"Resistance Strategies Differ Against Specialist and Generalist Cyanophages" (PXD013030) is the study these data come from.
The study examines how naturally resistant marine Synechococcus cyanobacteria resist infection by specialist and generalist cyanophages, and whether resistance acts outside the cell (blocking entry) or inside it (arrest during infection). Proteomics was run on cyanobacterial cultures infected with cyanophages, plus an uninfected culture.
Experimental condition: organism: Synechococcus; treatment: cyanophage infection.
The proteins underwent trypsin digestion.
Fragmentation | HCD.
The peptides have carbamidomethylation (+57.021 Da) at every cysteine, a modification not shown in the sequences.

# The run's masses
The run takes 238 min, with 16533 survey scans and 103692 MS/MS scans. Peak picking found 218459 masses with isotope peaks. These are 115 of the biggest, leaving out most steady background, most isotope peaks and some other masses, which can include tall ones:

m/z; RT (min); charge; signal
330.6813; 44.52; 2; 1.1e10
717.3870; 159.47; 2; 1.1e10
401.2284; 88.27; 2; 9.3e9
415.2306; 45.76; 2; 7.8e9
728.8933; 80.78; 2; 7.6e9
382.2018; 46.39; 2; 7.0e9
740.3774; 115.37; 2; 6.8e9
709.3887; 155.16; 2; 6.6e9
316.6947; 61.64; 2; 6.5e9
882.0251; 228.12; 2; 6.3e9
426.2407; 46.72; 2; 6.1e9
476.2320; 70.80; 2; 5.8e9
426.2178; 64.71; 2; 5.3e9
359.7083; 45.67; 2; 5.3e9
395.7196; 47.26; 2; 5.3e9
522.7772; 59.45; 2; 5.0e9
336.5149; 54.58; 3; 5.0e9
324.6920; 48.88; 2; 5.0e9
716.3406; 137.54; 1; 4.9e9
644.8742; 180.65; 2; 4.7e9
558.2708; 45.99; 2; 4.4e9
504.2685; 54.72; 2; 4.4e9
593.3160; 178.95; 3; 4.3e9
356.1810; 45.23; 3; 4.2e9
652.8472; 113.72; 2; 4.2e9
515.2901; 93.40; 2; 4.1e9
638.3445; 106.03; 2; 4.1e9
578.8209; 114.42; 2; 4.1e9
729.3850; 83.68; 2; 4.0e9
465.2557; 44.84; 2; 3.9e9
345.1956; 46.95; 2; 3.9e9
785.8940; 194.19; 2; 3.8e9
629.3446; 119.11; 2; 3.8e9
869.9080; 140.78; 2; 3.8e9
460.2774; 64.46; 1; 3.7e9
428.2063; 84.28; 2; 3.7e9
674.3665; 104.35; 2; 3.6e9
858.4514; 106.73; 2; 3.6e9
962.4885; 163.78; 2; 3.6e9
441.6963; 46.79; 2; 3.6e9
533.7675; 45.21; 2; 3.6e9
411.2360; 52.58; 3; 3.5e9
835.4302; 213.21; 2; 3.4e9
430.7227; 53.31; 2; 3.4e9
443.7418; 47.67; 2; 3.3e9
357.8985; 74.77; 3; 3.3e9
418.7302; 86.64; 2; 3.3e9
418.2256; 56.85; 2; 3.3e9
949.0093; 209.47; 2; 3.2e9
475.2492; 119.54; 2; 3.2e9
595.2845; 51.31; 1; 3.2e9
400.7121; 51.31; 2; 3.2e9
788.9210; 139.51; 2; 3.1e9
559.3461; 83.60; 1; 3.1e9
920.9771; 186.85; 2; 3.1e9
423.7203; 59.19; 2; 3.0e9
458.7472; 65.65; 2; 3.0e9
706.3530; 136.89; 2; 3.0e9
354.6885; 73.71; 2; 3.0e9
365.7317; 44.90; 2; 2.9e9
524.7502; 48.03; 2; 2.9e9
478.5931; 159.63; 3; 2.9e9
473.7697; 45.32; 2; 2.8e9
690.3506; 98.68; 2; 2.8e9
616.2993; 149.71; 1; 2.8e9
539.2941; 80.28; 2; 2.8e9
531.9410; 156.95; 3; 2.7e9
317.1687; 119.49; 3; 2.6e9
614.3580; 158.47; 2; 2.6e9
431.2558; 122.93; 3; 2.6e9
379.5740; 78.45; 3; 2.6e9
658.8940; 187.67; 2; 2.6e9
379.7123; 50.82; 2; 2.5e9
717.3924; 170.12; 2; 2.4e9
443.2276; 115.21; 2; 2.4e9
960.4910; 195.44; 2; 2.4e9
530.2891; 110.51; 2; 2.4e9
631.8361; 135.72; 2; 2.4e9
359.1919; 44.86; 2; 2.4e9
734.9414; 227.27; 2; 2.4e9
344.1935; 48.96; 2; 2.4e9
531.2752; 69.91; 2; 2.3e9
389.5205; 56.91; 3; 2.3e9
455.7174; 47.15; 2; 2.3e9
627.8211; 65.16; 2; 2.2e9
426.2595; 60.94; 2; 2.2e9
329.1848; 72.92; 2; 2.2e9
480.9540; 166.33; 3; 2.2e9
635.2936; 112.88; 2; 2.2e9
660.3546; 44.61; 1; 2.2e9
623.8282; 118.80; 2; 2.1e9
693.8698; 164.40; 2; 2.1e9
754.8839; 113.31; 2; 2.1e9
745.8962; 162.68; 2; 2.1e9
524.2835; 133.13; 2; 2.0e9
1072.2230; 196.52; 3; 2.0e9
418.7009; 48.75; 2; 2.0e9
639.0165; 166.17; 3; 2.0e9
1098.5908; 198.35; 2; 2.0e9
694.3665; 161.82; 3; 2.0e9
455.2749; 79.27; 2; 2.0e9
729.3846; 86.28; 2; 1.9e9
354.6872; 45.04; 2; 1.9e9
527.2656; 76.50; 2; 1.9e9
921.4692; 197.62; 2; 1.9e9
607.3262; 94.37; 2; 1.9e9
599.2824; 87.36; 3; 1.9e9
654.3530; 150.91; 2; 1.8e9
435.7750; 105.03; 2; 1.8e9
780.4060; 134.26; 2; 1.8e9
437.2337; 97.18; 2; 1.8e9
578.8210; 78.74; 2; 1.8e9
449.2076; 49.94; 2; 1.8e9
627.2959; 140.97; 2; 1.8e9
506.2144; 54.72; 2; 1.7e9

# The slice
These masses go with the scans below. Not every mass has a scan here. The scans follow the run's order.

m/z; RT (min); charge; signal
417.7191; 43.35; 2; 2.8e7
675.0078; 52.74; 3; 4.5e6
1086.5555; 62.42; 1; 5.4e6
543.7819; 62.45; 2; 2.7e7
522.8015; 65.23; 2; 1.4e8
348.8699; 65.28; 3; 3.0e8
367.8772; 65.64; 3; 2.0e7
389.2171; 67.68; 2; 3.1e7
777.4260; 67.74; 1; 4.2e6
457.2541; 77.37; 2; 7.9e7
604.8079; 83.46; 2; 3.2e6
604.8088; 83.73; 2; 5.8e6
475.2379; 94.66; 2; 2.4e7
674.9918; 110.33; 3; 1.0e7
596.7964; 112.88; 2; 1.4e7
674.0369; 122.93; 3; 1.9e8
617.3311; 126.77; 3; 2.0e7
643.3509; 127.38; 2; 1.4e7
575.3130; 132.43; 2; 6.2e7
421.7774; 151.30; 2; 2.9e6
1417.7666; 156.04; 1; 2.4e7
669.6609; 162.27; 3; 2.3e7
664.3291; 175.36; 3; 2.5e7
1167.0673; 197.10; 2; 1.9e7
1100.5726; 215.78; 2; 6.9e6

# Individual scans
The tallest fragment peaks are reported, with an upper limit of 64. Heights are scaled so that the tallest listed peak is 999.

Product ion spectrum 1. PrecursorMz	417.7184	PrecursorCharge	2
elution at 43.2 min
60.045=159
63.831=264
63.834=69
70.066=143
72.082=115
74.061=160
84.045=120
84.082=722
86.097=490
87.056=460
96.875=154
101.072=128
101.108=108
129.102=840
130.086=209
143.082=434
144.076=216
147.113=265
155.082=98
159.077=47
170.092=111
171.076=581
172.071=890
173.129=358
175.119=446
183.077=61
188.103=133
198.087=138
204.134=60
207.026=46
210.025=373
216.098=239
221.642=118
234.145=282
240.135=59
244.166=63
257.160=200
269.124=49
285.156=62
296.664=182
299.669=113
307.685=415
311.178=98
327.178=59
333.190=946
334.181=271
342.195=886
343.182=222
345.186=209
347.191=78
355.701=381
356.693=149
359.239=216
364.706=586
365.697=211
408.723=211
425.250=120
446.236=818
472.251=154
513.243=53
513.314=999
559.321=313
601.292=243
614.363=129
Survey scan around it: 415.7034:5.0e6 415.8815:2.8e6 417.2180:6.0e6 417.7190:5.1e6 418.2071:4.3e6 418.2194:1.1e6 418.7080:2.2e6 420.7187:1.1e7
First choice: SLRDESK (90%)
Fragment assignments: 129.102 y1-H2O; 84.082 immonium K-NH3; 86.097 immonium L/I; 173.129 a2; 234.145 y2; 147.113 y1; 601.292 b5; 365.697 y6-NH3²⁺; 130.086 y1-NH3; 60.045 a1; 472.251 b4; 84.045 immonium E-H2O; 101.108 immonium K

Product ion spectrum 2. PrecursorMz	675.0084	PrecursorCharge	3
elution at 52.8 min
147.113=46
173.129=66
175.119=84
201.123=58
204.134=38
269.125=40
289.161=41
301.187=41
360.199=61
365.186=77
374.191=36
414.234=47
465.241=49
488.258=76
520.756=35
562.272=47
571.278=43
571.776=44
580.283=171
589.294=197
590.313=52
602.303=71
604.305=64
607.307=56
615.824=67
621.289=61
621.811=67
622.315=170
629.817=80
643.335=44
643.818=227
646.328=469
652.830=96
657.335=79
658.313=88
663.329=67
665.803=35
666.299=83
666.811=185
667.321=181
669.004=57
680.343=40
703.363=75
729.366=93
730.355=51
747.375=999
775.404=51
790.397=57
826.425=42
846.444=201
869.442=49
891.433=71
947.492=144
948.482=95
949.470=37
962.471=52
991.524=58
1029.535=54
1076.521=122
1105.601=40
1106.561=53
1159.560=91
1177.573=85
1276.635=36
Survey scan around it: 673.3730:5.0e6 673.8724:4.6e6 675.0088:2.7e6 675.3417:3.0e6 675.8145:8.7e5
First choice: KVGESTTSTGQTVTGTQANR (99%)
Fragment assignments: 747.375 y7; 646.328 y6; 846.444 y8; 580.283 b12-H2O²⁺; 947.492 y9; 1076.521 b11; 729.366 y7-H2O; 1159.560 b12-H2O; 1177.573 b12; 175.119 y1; 629.817 b13-H2O²⁺; 365.186 y7-H2O²⁺; 488.258 y4; 703.363 b7; 891.433 b9; 173.129 internal TV-CO; 360.199 y3; 201.123 internal TV; 790.397 b8; 669.004 precursor-H2O³⁺; 730.355 y7-NH3; 465.241 y9-H2O²⁺; 414.234 b4; 289.161 y2; 680.343 b14-H2O²⁺; 1276.635 b13; 374.191 y7²⁺

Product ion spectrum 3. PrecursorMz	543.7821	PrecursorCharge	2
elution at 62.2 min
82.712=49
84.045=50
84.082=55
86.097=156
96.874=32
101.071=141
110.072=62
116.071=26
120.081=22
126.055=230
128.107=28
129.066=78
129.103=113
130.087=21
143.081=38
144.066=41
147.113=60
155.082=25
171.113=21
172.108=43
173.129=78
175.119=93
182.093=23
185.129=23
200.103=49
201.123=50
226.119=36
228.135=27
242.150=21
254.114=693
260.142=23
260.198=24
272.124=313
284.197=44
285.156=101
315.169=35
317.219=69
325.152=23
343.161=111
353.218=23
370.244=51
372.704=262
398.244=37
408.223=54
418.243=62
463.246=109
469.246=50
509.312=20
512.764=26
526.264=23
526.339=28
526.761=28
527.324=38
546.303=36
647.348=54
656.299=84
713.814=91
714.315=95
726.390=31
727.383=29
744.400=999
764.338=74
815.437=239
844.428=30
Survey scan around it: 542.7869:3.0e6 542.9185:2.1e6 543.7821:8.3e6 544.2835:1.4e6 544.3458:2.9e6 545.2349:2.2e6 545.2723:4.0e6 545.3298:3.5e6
First choice: [+42.0106]-TQAPTQSGVR (99%)
Fragment assignments: 744.400 y7; 254.114 b2-H2O; 272.124 b2; 372.704 y7²⁺; 815.437 y8; 101.071 immonium Q; 343.161 b3; 463.246 y9-H2O²⁺; 175.119 y1; 418.243 y4; 408.223 y8²⁺; 647.348 y6; 84.045 immonium Q-NH3; 200.103 internal QA; 172.108 internal QA-CO; 144.066 b1; 546.303 y5; 315.169 a3; 726.390 y7-H2O; 116.071 a1; 325.152 b3-H2O

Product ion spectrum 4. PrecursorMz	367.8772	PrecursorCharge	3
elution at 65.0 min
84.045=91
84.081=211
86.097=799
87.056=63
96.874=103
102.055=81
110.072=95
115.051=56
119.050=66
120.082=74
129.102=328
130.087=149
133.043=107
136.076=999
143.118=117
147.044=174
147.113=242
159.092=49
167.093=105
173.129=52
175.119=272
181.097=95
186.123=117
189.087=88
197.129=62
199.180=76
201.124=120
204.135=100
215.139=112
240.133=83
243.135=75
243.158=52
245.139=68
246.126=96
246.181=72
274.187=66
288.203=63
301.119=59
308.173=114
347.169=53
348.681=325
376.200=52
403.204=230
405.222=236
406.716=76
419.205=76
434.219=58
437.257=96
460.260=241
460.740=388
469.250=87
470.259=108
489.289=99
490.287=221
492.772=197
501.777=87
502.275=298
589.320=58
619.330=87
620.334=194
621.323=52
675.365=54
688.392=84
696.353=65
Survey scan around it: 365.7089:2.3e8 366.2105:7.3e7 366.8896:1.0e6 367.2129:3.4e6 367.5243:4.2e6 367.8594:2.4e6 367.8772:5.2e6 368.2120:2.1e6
First choice: not identified

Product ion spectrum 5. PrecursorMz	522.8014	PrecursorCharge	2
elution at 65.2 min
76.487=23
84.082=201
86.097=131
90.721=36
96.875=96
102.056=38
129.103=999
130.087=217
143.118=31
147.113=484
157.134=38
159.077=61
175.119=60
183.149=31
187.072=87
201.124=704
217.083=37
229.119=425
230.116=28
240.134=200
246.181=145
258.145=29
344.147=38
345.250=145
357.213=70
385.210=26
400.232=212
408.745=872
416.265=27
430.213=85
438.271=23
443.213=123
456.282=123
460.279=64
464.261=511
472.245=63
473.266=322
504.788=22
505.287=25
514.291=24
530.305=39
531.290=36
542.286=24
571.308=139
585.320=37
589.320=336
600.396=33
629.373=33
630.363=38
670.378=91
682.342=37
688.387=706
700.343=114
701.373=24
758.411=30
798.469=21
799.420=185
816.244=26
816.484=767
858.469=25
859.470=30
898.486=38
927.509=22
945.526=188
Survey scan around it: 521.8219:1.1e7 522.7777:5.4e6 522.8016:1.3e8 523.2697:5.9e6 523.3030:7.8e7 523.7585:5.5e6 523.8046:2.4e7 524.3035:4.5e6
First choice: VEKVEDVVK (99%)
Fragment assignments: 129.103 y1-H2O; 408.745 y7²⁺; 816.484 y7; 688.387 y6; 201.124 a2; 464.261 y8-H2O²⁺; 147.113 y1; 229.119 b2; 589.320 y5; 473.266 y8²⁺; 130.087 y1-NH3; 400.232 y7-NH3²⁺; 84.082 immonium K-NH3; 240.134 internal EK-H2O; 945.526 y8; 799.420 b7; 246.181 y2; 345.250 y3; 571.308 y5-H2O; 456.282 b4; 443.213 internal VEDV; 670.378 y6-H2O; 357.213 b3; 460.279 y4; 102.056 immonium E; 898.486 b8; 344.147 internal VED; 682.342 b6-H2O; 585.320 b5; 258.145 internal EK; 514.291 precursor-NH3²⁺; 438.271 b4-H2O; 927.509 y8-H2O; 798.469 y7-H2O

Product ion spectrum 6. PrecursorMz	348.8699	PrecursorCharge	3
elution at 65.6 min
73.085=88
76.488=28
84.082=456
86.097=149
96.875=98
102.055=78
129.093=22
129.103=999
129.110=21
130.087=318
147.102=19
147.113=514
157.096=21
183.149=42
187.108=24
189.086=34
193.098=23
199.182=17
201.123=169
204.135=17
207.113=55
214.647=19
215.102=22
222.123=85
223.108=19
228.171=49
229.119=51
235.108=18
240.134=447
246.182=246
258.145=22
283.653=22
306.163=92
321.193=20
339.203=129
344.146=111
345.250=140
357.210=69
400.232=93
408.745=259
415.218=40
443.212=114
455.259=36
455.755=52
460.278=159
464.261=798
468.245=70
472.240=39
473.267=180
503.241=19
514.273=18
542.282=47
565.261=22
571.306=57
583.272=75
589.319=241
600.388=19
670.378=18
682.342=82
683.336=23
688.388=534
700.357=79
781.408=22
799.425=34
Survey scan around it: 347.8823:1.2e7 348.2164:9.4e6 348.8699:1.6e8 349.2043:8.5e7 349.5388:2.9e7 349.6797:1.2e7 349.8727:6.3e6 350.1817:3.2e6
Same neutral mass as scan 5, at another charge and at about the same time. Shared peaks include scan 5's y1, y2, y3, y4, y5, y6, y7²⁺ and y8²⁺.
First choice: VEKVEDVVK (99%)
Fragment assignments: 129.103 y1-H2O; 464.261 y8-H2O²⁺; 688.388 y6; 147.113 y1; 84.082 immonium K-NH3; 240.134 internal EK-H2O; 130.087 y1-NH3; 408.745 y7²⁺; 246.182 y2; 589.319 y5; 473.267 y8²⁺; 201.123 a2; 460.278 y4; 345.250 y3; 339.203 b3-H2O; 443.212 internal VEDV; 344.146 internal VED; 400.232 y7-NH3²⁺; 682.342 b6-H2O; 700.357 b6; 102.055 immonium E; 357.210 b3; 571.306 y5-H2O; 229.119 b2; 228.171 y2-H2O; 472.240 internal KVED; 799.425 b7; 187.108 internal DV-CO; 258.145 internal EK; 781.408 b7-H2O; 215.102 internal DV; 670.378 y6-H2O

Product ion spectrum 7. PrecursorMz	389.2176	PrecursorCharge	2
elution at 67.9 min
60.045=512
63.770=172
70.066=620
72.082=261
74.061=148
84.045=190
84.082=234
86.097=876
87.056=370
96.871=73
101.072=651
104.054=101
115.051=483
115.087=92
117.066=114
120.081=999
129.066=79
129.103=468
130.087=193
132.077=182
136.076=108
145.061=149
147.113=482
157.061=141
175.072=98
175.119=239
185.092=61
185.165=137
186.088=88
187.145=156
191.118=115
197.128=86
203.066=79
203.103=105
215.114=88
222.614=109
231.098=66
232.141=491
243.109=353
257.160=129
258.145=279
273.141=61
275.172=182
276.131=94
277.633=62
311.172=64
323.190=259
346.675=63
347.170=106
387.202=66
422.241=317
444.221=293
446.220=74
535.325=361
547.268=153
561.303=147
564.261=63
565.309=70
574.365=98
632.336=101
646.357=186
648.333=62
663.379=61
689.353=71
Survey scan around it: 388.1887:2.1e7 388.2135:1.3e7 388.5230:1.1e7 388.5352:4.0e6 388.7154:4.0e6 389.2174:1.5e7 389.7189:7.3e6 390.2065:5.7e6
First choice: GGQLFQK (99%)
Fragment assignments: 120.081 immonium F; 86.097 immonium L/I; 101.072 immonium Q; 115.051 b2; 147.113 y1; 129.103 y1-H2O; 87.056 a2; 535.325 y4; 243.109 b3; 422.241 y3; 258.145 y2-NH3; 84.082 immonium K-NH3; 130.087 y1-NH3; 84.045 immonium Q-NH3; 646.357 y5-NH3; 275.172 y2; 257.160 y2-H2O; 215.114 a3; 663.379 y5

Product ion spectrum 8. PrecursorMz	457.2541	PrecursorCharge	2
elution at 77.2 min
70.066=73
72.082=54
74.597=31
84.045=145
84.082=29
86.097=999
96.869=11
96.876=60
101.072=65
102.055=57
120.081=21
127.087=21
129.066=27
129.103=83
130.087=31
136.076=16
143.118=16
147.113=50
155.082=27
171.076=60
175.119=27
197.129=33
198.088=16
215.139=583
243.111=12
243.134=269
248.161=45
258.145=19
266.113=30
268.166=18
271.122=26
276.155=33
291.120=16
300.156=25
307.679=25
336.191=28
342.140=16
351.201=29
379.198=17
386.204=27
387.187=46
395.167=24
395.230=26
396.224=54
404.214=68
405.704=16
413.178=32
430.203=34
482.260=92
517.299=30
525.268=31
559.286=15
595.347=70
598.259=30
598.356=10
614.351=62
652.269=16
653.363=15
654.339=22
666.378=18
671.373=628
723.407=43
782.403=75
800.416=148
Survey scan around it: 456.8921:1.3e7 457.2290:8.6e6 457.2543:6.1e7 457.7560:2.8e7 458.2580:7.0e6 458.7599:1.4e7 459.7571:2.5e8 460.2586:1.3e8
First choice: LEGPLQEK (99%)
Fragment assignments: 86.097 immonium L/I; 671.373 y6; 215.139 a2; 243.134 b2; 800.416 y7; 84.045 immonium E-H2O; 129.103 y1-H2O; 782.403 y7-H2O; 70.066 immonium P; 404.214 y3; 101.072 immonium Q; 614.351 y5; 102.055 immonium E; 396.224 internal GPLQ; 147.113 y1; 387.187 y3-NH3; 276.155 y2; 130.087 y1-NH3; 517.299 y4; 84.082 immonium K-NH3; 336.191 y6²⁺; 155.082 internal GP; 386.204 y3-H2O; 307.679 y5²⁺; 300.156 b3; 127.087 internal GP-CO; 258.145 y2-H2O; 268.166 internal GPL; 379.198 b4-H2O; 653.363 y6-H2O

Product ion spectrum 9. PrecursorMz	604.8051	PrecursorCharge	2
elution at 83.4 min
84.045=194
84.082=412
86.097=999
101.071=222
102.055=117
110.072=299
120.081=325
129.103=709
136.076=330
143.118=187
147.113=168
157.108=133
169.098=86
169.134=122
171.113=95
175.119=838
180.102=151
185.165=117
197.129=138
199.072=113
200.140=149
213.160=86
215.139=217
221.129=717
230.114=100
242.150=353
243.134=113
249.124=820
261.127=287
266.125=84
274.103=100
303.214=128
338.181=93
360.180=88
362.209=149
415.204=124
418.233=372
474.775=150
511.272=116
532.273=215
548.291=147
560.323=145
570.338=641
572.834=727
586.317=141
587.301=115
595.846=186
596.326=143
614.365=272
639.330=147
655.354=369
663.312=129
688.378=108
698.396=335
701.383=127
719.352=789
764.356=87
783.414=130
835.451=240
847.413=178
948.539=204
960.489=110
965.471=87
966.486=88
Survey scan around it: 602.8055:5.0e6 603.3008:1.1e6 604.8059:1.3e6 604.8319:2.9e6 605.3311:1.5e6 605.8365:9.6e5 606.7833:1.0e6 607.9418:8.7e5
First choice: TFIQPTQAM[+15.9949]R (90%)
Fragment assignments: 86.097 immonium L/I; 175.119 y1; 249.124 b2; 719.352 y6; 221.129 a2; 655.354 y6-CH4SO; 120.081 immonium F; 101.071 immonium Q; 84.045 immonium Q-NH3; 847.413 y7; 362.209 b3; 157.108 y1-H2O; 783.414 y7-CH4SO; 415.204 y7-H2O²⁺; 960.489 y8; 360.180 y6²⁺

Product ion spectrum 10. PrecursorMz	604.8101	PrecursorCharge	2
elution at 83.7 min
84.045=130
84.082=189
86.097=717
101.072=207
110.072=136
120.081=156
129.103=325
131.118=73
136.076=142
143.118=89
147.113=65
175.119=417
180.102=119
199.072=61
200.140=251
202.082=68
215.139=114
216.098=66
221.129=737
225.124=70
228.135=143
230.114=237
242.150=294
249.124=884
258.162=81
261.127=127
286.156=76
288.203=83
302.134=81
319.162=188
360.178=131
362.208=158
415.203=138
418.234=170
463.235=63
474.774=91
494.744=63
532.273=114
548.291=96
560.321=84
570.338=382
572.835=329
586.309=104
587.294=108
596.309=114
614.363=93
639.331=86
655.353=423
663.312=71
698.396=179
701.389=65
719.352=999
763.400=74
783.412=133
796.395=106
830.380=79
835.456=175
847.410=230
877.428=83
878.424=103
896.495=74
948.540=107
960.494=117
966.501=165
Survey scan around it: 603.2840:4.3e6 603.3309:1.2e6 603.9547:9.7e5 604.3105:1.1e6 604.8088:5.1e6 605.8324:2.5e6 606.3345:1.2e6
The same precursor as scan 9 and at about the same time. The peaks in common include that scan's b2, b3, y1, y6, y6²⁺, y7 and y8.
First choice: TFIQPTQAM[+15.9949]R (90%)
Fragment assignments: 719.352 y6; 249.124 b2; 221.129 a2; 86.097 immonium L/I; 655.353 y6-CH4SO; 175.119 y1; 242.150 internal IQ; 230.114 internal TQ; 847.410 y7; 101.072 immonium Q; 362.208 b3; 120.081 immonium F; 415.203 y7-H2O²⁺; 783.412 y7-CH4SO; 360.178 y6²⁺; 84.045 immonium Q-NH3; 960.494 y8; 830.380 y7-NH3; 896.495 y8-CH4SO

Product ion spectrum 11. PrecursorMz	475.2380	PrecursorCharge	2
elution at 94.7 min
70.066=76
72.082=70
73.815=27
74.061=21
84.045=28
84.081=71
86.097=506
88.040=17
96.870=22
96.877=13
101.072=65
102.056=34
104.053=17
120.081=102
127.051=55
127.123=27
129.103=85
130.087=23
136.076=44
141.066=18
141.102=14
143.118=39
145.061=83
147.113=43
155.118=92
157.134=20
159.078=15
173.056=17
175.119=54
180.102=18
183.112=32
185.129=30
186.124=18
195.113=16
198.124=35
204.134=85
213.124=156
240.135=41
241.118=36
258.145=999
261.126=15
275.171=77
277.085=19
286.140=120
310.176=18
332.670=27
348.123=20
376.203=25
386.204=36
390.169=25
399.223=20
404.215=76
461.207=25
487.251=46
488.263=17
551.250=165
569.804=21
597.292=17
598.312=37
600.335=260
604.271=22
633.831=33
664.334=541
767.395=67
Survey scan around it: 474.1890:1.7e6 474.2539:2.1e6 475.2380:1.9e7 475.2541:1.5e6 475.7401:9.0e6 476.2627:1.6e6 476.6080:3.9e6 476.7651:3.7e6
First choice: not identified

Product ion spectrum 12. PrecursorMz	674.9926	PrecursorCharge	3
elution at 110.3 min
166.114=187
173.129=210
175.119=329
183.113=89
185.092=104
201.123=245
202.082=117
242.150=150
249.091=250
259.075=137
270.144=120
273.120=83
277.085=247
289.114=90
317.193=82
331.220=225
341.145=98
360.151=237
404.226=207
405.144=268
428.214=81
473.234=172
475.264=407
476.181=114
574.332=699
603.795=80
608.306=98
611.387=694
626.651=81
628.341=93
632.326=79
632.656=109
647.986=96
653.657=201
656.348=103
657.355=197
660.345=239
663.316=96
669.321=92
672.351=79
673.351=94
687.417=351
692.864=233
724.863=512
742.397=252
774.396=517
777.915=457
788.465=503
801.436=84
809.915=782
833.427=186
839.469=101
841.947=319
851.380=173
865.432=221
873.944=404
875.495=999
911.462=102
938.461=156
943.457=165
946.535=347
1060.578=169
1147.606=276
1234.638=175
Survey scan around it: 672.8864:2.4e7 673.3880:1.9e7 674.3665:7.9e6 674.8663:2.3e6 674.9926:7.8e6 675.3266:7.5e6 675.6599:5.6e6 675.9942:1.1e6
First choice: M[+15.9949]EQAVELM[+15.9949]QETLAADRR (99%)
Fragment assignments: 809.915 y14²⁺; 774.396 y13²⁺; 724.863 y12²⁺; 777.915 y14-CH4SO²⁺; 873.944 y15²⁺; 175.119 y1; 841.947 y15-CH4SO²⁺; 405.144 b3; 742.397 y13-CH4SO²⁺; 249.091 a2; 277.085 b2; 660.345 y11²⁺; 692.864 y12-CH4SO²⁺; 331.220 y2; 865.432 y15-NH3²⁺; 653.657 precursor-CH4SO³⁺; 166.114 y2²⁺; 938.461 y16²⁺; 259.075 b2-H2O; 476.181 b4; 341.145 b3-CH4SO; 628.341 y11-CH4SO²⁺; 669.321 precursor-NH3³⁺; 428.214 internal EQAV; 603.795 y10²⁺
Looks chimeric with: ISSNASTIVASAAR (2+), giving 201.123 b2; 317.193 y3; 404.226 y4; 473.234 b5; 475.264 y5; 574.332 y6; 687.417 y7; 788.465 y8; 875.495 y9; 946.535 y10; 1060.578 y11; 1147.606 y12; 1234.638 y13

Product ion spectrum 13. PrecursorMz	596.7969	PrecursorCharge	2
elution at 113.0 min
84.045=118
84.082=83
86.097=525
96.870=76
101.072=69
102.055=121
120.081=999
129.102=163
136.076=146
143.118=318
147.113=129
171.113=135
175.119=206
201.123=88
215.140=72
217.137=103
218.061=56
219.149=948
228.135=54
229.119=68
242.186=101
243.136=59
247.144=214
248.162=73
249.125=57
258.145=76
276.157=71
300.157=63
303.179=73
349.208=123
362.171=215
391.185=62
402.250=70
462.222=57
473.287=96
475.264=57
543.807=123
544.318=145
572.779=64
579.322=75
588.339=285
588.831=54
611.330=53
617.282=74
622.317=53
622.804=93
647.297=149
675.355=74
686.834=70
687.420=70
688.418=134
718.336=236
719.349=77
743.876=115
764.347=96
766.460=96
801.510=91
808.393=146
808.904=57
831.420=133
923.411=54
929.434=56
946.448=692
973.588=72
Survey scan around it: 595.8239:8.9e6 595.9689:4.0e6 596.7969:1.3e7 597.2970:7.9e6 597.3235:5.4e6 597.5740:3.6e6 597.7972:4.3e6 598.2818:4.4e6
First choice: FVDLANAADEK (99%)
Fragment assignments: 120.081 immonium F; 219.149 a2; 946.448 y9; 86.097 immonium L/I; 718.336 y7; 362.171 b3; 247.144 b2; 129.102 y1-H2O; 647.297 y6; 831.420 y8; 147.113 y1; 102.055 immonium E; 84.045 immonium E-H2O; 201.123 internal DL-CO; 84.082 immonium K-NH3; 258.145 y2-H2O; 276.157 y2; 229.119 internal DL; 300.157 internal DLA; 391.185 y3; 462.222 y4

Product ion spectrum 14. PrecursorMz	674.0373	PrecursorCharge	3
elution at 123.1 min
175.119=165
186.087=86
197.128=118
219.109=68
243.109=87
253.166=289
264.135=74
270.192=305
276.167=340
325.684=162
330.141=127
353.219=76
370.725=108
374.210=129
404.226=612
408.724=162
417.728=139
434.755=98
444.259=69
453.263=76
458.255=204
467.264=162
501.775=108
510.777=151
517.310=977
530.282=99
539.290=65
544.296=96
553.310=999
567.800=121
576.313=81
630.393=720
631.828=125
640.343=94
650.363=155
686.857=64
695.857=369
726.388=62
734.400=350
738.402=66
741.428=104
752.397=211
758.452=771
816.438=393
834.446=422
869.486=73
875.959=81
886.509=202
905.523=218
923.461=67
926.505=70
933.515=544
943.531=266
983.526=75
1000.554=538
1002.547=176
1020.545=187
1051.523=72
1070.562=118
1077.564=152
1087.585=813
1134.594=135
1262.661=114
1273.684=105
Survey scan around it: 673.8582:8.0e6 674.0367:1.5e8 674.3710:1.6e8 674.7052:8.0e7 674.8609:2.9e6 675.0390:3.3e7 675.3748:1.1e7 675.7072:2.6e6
First choice: LRPGEPPSVSGGQQLLQTR (99%)
Fragment assignments: 553.310 b5; 517.310 y4; 1087.585 y10; 758.452 y6; 630.393 y5; 404.226 y3; 933.515 b9; 1000.554 y9; 834.446 b8; 816.438 b8-H2O; 695.857 b14²⁺; 734.400 y14²⁺; 276.167 y2; 270.192 b2; 253.166 b2-NH3; 943.531 y8; 905.523 a9; 752.397 b15²⁺; 458.255 b9-H2O²⁺; 886.509 y7; 1020.545 b10; 175.119 y1; 408.724 b8-H2O²⁺; 325.684 b6²⁺; 467.264 b9²⁺; 650.363 b6; 1077.564 b11; 510.777 b10²⁺; 417.728 b8²⁺; 1134.594 b12; 374.210 b7²⁺; 330.141 internal SGGQ; 631.828 b13²⁺; 567.800 b12²⁺; 1070.562 y10-NH3; 370.725 y6-H2O²⁺; 501.775 b10-H2O²⁺; 1273.684 y12; 741.428 y6-NH3; 530.282 b11-H2O²⁺; 434.755 y7-H2O²⁺; 544.296 y10²⁺; 243.109 internal GGQ; 186.087 internal GQ; 875.959 y17²⁺; 983.526 y9-NH3; 869.486 y7-NH3; 926.505 y8-NH3; 539.290 b11²⁺; 686.857 b14-H2O²⁺

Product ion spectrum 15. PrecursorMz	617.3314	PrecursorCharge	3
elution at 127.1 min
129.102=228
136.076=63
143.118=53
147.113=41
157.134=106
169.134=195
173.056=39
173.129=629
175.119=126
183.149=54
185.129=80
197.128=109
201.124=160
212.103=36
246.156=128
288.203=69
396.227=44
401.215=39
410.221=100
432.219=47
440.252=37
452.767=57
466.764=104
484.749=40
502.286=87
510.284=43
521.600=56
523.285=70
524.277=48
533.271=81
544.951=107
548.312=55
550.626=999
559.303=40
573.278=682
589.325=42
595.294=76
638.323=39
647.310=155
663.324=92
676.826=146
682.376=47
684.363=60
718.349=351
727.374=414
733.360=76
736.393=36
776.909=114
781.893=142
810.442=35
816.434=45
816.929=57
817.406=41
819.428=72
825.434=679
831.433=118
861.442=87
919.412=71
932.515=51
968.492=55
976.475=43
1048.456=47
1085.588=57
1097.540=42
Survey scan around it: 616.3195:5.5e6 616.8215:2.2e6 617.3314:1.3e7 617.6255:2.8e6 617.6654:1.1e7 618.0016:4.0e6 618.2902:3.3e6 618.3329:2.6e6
First choice: SIPVKDIEHLANTGEAR (99%)
Fragment assignments: 550.626 y15³⁺; 825.434 y15²⁺; 173.129 a2; 727.374 y13²⁺; 718.349 y7; 169.134 internal PV-CO; 201.124 b2; 647.310 y6; 246.156 y2; 175.119 y1; 831.433 y8; 776.909 y14²⁺; 197.128 internal PV; 157.134 internal LA-CO; 663.324 y12²⁺; 533.271 y5; 185.129 internal LA; 816.929 y15-NH3²⁺; 968.492 y9; 682.376 internal PVKDIE; 432.219 y4; 816.434 y15-H2O²⁺; 510.284 b9²⁺; 1097.540 y10; 484.749 y9²⁺; 440.252 internal PVKD

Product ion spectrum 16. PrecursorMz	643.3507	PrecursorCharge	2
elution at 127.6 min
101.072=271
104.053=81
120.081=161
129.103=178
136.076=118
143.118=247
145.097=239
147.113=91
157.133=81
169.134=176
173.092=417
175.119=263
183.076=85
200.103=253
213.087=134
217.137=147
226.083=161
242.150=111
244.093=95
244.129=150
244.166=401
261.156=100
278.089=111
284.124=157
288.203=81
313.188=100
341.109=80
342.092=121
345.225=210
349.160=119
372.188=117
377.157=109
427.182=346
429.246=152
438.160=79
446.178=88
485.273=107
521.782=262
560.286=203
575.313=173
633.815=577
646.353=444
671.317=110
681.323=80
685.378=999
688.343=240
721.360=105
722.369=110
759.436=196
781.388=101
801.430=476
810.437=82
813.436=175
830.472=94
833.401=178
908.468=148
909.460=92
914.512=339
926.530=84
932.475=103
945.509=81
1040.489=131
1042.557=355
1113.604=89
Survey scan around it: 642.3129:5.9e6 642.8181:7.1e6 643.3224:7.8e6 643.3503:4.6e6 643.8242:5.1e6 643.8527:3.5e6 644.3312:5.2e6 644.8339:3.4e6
First choice: TAAQLLQMGQPK (99%)
Fragment assignments: 801.430 y7; 173.092 b2; 244.166 y2; 914.512 y8; 101.072 immonium Q; 688.343 y6; 145.097 a2; 560.286 y5; 129.103 y1-H2O; 429.246 y4; 244.129 b3; 372.188 b4; 671.317 y6-NH3; 485.273 b5; 313.188 internal AQL; 147.113 y1; 1113.604 y10; 104.053 immonium M
Looks chimeric with: ENPDAIATELGR (2+), giving 175.119 y1; 244.093 b2; 345.225 y3; 575.313 y5; 646.353 y6; 759.436 y7; 830.472 y8; 1042.557 y10

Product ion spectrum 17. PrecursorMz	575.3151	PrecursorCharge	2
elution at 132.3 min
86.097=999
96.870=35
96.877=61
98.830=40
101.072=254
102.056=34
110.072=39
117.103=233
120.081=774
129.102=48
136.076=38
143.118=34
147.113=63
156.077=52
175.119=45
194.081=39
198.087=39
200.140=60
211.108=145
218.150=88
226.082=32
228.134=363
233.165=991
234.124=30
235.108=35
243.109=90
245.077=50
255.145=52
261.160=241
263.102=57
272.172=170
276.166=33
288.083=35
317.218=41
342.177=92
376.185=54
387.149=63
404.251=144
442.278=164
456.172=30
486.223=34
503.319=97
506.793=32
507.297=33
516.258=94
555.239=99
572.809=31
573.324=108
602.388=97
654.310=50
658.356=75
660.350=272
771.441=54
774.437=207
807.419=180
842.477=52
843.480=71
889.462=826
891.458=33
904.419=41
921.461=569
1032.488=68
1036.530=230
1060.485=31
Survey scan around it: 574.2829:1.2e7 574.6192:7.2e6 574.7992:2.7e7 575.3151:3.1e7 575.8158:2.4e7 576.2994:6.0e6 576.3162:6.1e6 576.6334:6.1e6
First choice: LFDGDVVSVAK (99%)
Fragment assignments: 86.097 immonium L/I; 233.165 a2; 889.462 y9; 120.081 immonium F; 261.160 b2; 1036.530 y10; 774.437 y8; 404.251 y4; 602.388 y6; 503.319 y5; 218.150 y2; 387.149 internal DGDV; 147.113 y1; 200.140 y2-H2O; 263.102 internal FD; 376.185 b3; 129.102 y1-H2O; 317.218 y3; 235.108 internal FD-CO; 288.083 internal DGD
Looks chimeric with: VQNFSMGLPR (2+), giving 175.119 y1; 228.134 b2; 272.172 y2; 342.177 b3; 442.278 y4; 660.350 y6; 807.419 y7; 921.461 y8

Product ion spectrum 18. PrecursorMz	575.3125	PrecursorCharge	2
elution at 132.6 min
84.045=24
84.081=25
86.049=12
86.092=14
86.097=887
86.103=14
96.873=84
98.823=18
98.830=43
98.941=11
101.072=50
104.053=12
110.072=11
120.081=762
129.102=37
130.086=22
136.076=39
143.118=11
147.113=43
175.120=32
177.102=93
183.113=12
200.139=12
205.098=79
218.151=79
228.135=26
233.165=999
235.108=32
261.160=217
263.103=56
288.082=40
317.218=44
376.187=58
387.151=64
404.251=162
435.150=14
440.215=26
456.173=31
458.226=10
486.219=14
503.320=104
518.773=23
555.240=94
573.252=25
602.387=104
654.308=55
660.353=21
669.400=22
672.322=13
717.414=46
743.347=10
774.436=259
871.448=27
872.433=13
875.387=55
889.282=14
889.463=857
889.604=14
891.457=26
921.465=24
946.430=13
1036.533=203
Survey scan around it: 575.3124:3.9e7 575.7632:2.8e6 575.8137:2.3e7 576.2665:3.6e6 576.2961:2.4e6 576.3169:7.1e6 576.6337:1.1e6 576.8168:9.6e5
The same precursor as scan 17 and at about the same time. The peaks in common include scan 17's y2, y3, y4, y5, y6, y8, y9 and y10.
First choice: LFDGDVVSVAK (99%)
Fragment assignments: 233.165 a2; 86.097 immonium L/I; 889.463 y9; 120.081 immonium F; 774.436 y8; 261.160 b2; 1036.533 y10; 404.251 y4; 602.387 y6; 503.320 y5; 218.151 y2; 387.151 internal DGDV; 376.187 b3; 263.103 internal FD; 717.414 y7; 317.218 y3; 147.113 y1; 288.082 internal DGD; 129.102 y1-H2O; 235.108 internal FD-CO; 871.448 y9-H2O; 84.081 immonium K-NH3; 518.773 y10²⁺; 130.086 y1-NH3; 435.150 internal FDGD; 872.433 y9-NH3; 200.139 y2-H2O

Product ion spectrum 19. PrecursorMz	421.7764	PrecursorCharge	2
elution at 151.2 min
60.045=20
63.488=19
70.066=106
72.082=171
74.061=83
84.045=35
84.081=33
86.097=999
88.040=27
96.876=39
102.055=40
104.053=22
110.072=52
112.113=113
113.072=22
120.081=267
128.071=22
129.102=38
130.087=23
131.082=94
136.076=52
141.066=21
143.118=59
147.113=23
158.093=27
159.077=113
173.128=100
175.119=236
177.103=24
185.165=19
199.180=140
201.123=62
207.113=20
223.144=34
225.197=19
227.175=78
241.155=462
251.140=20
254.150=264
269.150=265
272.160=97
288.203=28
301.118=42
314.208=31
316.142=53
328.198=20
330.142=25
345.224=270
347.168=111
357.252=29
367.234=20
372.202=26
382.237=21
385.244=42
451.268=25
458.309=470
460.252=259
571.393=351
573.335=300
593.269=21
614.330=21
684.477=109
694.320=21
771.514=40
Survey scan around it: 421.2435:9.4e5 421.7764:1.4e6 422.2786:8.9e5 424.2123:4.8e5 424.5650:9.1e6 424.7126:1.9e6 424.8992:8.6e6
First choice: ASLLLGLR (99%)
Fragment assignments: 86.097 immonium L/I; 458.309 y4; 571.393 y5; 345.224 y3; 254.150 b3-H2O; 175.119 y1; 199.180 internal LL-CO; 159.077 b2; 684.477 y6; 173.128 internal SL-CO; 272.160 b3; 131.082 a2; 227.175 internal LL; 201.123 internal SL; 385.244 b4; 771.514 y7; 314.208 internal SLL; 357.252 a4; 288.203 y2; 158.093 y1-NH3; 141.066 b2-H2O; 328.198 y3-NH3; 367.234 b4-H2O; 60.045 immonium S

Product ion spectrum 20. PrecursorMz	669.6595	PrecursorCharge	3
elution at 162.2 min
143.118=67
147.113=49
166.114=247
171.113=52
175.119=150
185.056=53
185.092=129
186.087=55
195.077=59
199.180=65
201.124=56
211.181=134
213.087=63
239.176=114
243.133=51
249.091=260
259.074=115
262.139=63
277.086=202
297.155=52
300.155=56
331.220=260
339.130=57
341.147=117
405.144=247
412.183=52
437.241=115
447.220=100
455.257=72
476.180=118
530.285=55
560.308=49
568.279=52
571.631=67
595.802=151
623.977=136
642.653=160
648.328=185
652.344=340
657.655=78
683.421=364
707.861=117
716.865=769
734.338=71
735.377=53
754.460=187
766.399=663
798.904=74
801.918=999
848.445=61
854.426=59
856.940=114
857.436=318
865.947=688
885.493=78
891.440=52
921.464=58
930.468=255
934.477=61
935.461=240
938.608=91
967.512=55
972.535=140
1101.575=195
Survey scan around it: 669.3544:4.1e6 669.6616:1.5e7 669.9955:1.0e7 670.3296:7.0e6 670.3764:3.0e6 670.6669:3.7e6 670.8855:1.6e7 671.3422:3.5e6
Relative to scan 12, the neutral mass is about 16.00 Da lighter. Recurring here: scan 12's b2, b3, b4, y1, y2 and y2²⁺. Moved by the same mass, divided by the ion's charge: scan 12's y10²⁺ to 595.802, y11²⁺ to 652.344, y12²⁺ to 716.865, y13²⁺ to 766.399, y14²⁺ to 801.918.
First choice: M[+15.9949]EQAVELMQETLAADRR (99%)
Fragment assignments: 801.918 y14²⁺; 716.865 y12²⁺; 865.947 y15²⁺; 766.399 y13²⁺; 652.344 y11²⁺; 857.436 y15-NH3²⁺; 249.091 a2; 331.220 y2; 930.468 y16²⁺; 405.144 b3; 166.114 y2²⁺; 277.086 b2; 648.328 precursor-CH4SO³⁺; 595.802 y10²⁺; 175.119 y1; 476.180 b4; 341.147 b3-CH4SO; 707.861 y12-H2O²⁺; 259.074 b2-H2O; 856.940 y15-H2O²⁺; 143.118 internal AV-CO; 213.087 b2-CH4SO; 921.464 y16-H2O²⁺; 300.155 internal AVE; 530.285 y9²⁺; 171.113 internal AV; 412.183 b4-CH4SO; 243.133 internal EL

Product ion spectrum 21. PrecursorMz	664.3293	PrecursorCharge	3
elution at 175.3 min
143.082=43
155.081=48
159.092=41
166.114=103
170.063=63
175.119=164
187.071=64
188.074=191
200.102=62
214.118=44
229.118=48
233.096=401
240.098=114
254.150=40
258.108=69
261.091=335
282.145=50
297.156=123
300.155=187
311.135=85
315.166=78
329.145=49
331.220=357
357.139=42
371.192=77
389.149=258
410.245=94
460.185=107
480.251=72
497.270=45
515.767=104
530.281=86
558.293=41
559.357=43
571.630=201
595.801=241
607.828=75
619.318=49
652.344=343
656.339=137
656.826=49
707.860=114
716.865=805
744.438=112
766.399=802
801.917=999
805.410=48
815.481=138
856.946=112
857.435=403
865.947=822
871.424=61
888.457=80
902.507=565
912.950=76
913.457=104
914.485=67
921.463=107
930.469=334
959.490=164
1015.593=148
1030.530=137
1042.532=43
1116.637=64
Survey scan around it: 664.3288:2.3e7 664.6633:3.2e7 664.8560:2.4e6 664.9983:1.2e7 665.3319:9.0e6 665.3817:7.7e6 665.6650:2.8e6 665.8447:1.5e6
Compared with scan 20, the neutral mass is about 15.99 Da lighter. Recurring here: that scan's y9²⁺, y10²⁺, y11²⁺, y12²⁺, y13²⁺, y14²⁺, y15²⁺ and y16²⁺. Shifted by that mass: scan 20's b2 to 261.091, b3 to 389.149, b4 to 460.185.
First choice: MEQAVELMQETLAADRR (99%)
Fragment assignments: 801.917 y14²⁺; 865.947 y15²⁺; 716.865 y12²⁺; 766.399 y13²⁺; 857.435 y15-NH3²⁺; 233.096 a2; 331.220 y2; 652.344 y11²⁺; 261.091 b2; 930.469 y16²⁺; 389.149 b3; 595.801 y10²⁺; 300.155 internal AVE; 175.119 y1; 240.098 internal EQ-H2O; 707.860 y12-H2O²⁺; 856.946 y15-H2O²⁺; 921.463 y16-H2O²⁺; 460.185 b4; 166.114 y2²⁺; 530.281 y9²⁺; 311.135 internal EQA-H2O; 371.192 internal LAAD; 258.108 internal EQ; 187.071 internal AD; 200.102 internal QA; 282.145 internal AVE-H2O; 329.145 internal EQA; 229.118 internal VE; 143.082 internal AA; 1042.532 y9-NH3

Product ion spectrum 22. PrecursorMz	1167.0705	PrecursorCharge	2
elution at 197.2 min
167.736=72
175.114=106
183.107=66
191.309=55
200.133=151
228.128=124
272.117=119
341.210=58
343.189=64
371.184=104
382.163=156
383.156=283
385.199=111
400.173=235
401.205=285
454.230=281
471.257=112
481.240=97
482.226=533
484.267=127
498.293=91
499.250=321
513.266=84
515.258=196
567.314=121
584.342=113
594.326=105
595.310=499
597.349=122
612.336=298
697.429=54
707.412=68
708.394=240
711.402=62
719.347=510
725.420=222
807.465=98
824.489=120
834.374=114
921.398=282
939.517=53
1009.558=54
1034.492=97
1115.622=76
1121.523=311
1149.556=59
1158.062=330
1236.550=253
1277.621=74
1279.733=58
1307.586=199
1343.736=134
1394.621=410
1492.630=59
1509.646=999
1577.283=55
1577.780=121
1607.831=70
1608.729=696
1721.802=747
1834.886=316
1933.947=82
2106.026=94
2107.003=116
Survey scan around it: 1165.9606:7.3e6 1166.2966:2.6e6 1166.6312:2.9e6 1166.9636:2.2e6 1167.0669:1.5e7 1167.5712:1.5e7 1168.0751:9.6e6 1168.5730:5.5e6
First choice: QVGDVILVDSADSLSDGFNPER (99%)
Fragment assignments: 1509.646 y14; 1721.802 y16; 482.226 b5-NH3; 719.347 y6; 595.310 b6-NH3; 1394.621 y13; 1158.062 precursor-H2O²⁺; 499.250 b5; 1834.886 y17; 1121.523 y10; 612.336 b6; 383.156 b4-NH3; 921.398 y8; 1236.550 y11; 708.394 b7-NH3; 725.420 b7; 1307.586 y12; 515.258 y4; 824.489 b8; 834.374 y7; 584.342 a6; 471.257 a5; 594.326 b6-H2O; 807.465 b8-NH3; 481.240 b5-H2O; 1034.492 y9; 1933.947 y18; 707.412 b7-H2O; 1492.630 y14-NH3; 697.429 a7; 939.517 b9

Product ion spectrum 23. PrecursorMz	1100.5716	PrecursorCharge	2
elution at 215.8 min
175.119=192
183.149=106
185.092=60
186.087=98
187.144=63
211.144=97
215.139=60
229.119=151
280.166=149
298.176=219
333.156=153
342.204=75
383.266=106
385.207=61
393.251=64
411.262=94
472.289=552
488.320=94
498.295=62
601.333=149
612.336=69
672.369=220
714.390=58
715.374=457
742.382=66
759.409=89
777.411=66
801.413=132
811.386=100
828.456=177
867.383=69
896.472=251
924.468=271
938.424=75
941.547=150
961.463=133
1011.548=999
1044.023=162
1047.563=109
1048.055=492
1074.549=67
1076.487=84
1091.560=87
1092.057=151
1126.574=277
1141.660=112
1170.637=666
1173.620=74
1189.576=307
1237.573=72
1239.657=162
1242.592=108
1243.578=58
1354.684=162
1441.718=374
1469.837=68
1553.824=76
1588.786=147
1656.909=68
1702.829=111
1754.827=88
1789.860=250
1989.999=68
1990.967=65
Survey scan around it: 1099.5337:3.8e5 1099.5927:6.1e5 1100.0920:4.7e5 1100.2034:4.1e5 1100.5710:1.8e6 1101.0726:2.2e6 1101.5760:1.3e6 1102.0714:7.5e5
First choice: LPSISNFSDLDPLEAEPSLR (90%)
Fragment assignments: 1011.548 y9; 472.289 y4; 1441.718 y13; 1189.576 b11; 1126.574 y10; 1789.860 y16; 672.369 y6; 298.176 b3; 175.119 y1; 1044.023 y19²⁺; 1239.657 y11; 1354.684 y12; 229.119 internal DL; 1092.057 precursor-NH3²⁺; 280.166 b3-H2O; 601.333 y5; 1588.786 y14; 961.463 b9; 801.413 y7; 1702.829 y15; 383.266 a4; 183.149 a2; 211.144 b2; 411.262 b4; 759.409 b7; 1091.560 precursor-H2O²⁺; 612.336 b6; 1074.549 b10; 742.382 b7-NH3; 393.251 b4-H2O; 498.295 b5; 385.207 internal PSIS; 185.092 internal PS

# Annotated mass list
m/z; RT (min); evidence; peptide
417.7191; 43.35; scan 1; SLRDESK
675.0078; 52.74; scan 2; KVGESTTSTGQTVTGTQANR
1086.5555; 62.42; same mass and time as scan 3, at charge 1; [+42.0106]-TQAPTQSGVR
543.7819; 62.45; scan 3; [+42.0106]-TQAPTQSGVR
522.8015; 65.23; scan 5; VEKVEDVVK
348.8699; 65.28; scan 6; VEKVEDVVK
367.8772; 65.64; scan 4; unknown
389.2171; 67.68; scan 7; GGQLFQK
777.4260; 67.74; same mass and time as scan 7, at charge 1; GGQLFQK
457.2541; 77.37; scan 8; LEGPLQEK
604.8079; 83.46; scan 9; TFIQPTQAM[+15.9949]R
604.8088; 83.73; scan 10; TFIQPTQAM[+15.9949]R
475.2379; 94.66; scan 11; unknown
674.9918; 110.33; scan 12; M[+15.9949]EQAVELM[+15.9949]QETLAADRR
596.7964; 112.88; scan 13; FVDLANAADEK
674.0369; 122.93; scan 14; LRPGEPPSVSGGQQLLQTR
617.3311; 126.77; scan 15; SIPVKDIEHLANTGEAR
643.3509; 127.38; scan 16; TAAQLLQMGQPK
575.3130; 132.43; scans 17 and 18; LFDGDVVSVAK
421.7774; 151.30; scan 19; ASLLLGLR
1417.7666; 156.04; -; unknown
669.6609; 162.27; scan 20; M[+15.9949]EQAVELMQETLAADRR
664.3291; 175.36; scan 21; MEQAVELMQETLAADRR
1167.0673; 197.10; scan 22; QVGDVILVDSADSLSDGFNPER
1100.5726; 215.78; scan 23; LPSISNFSDLDPLEAEPSLR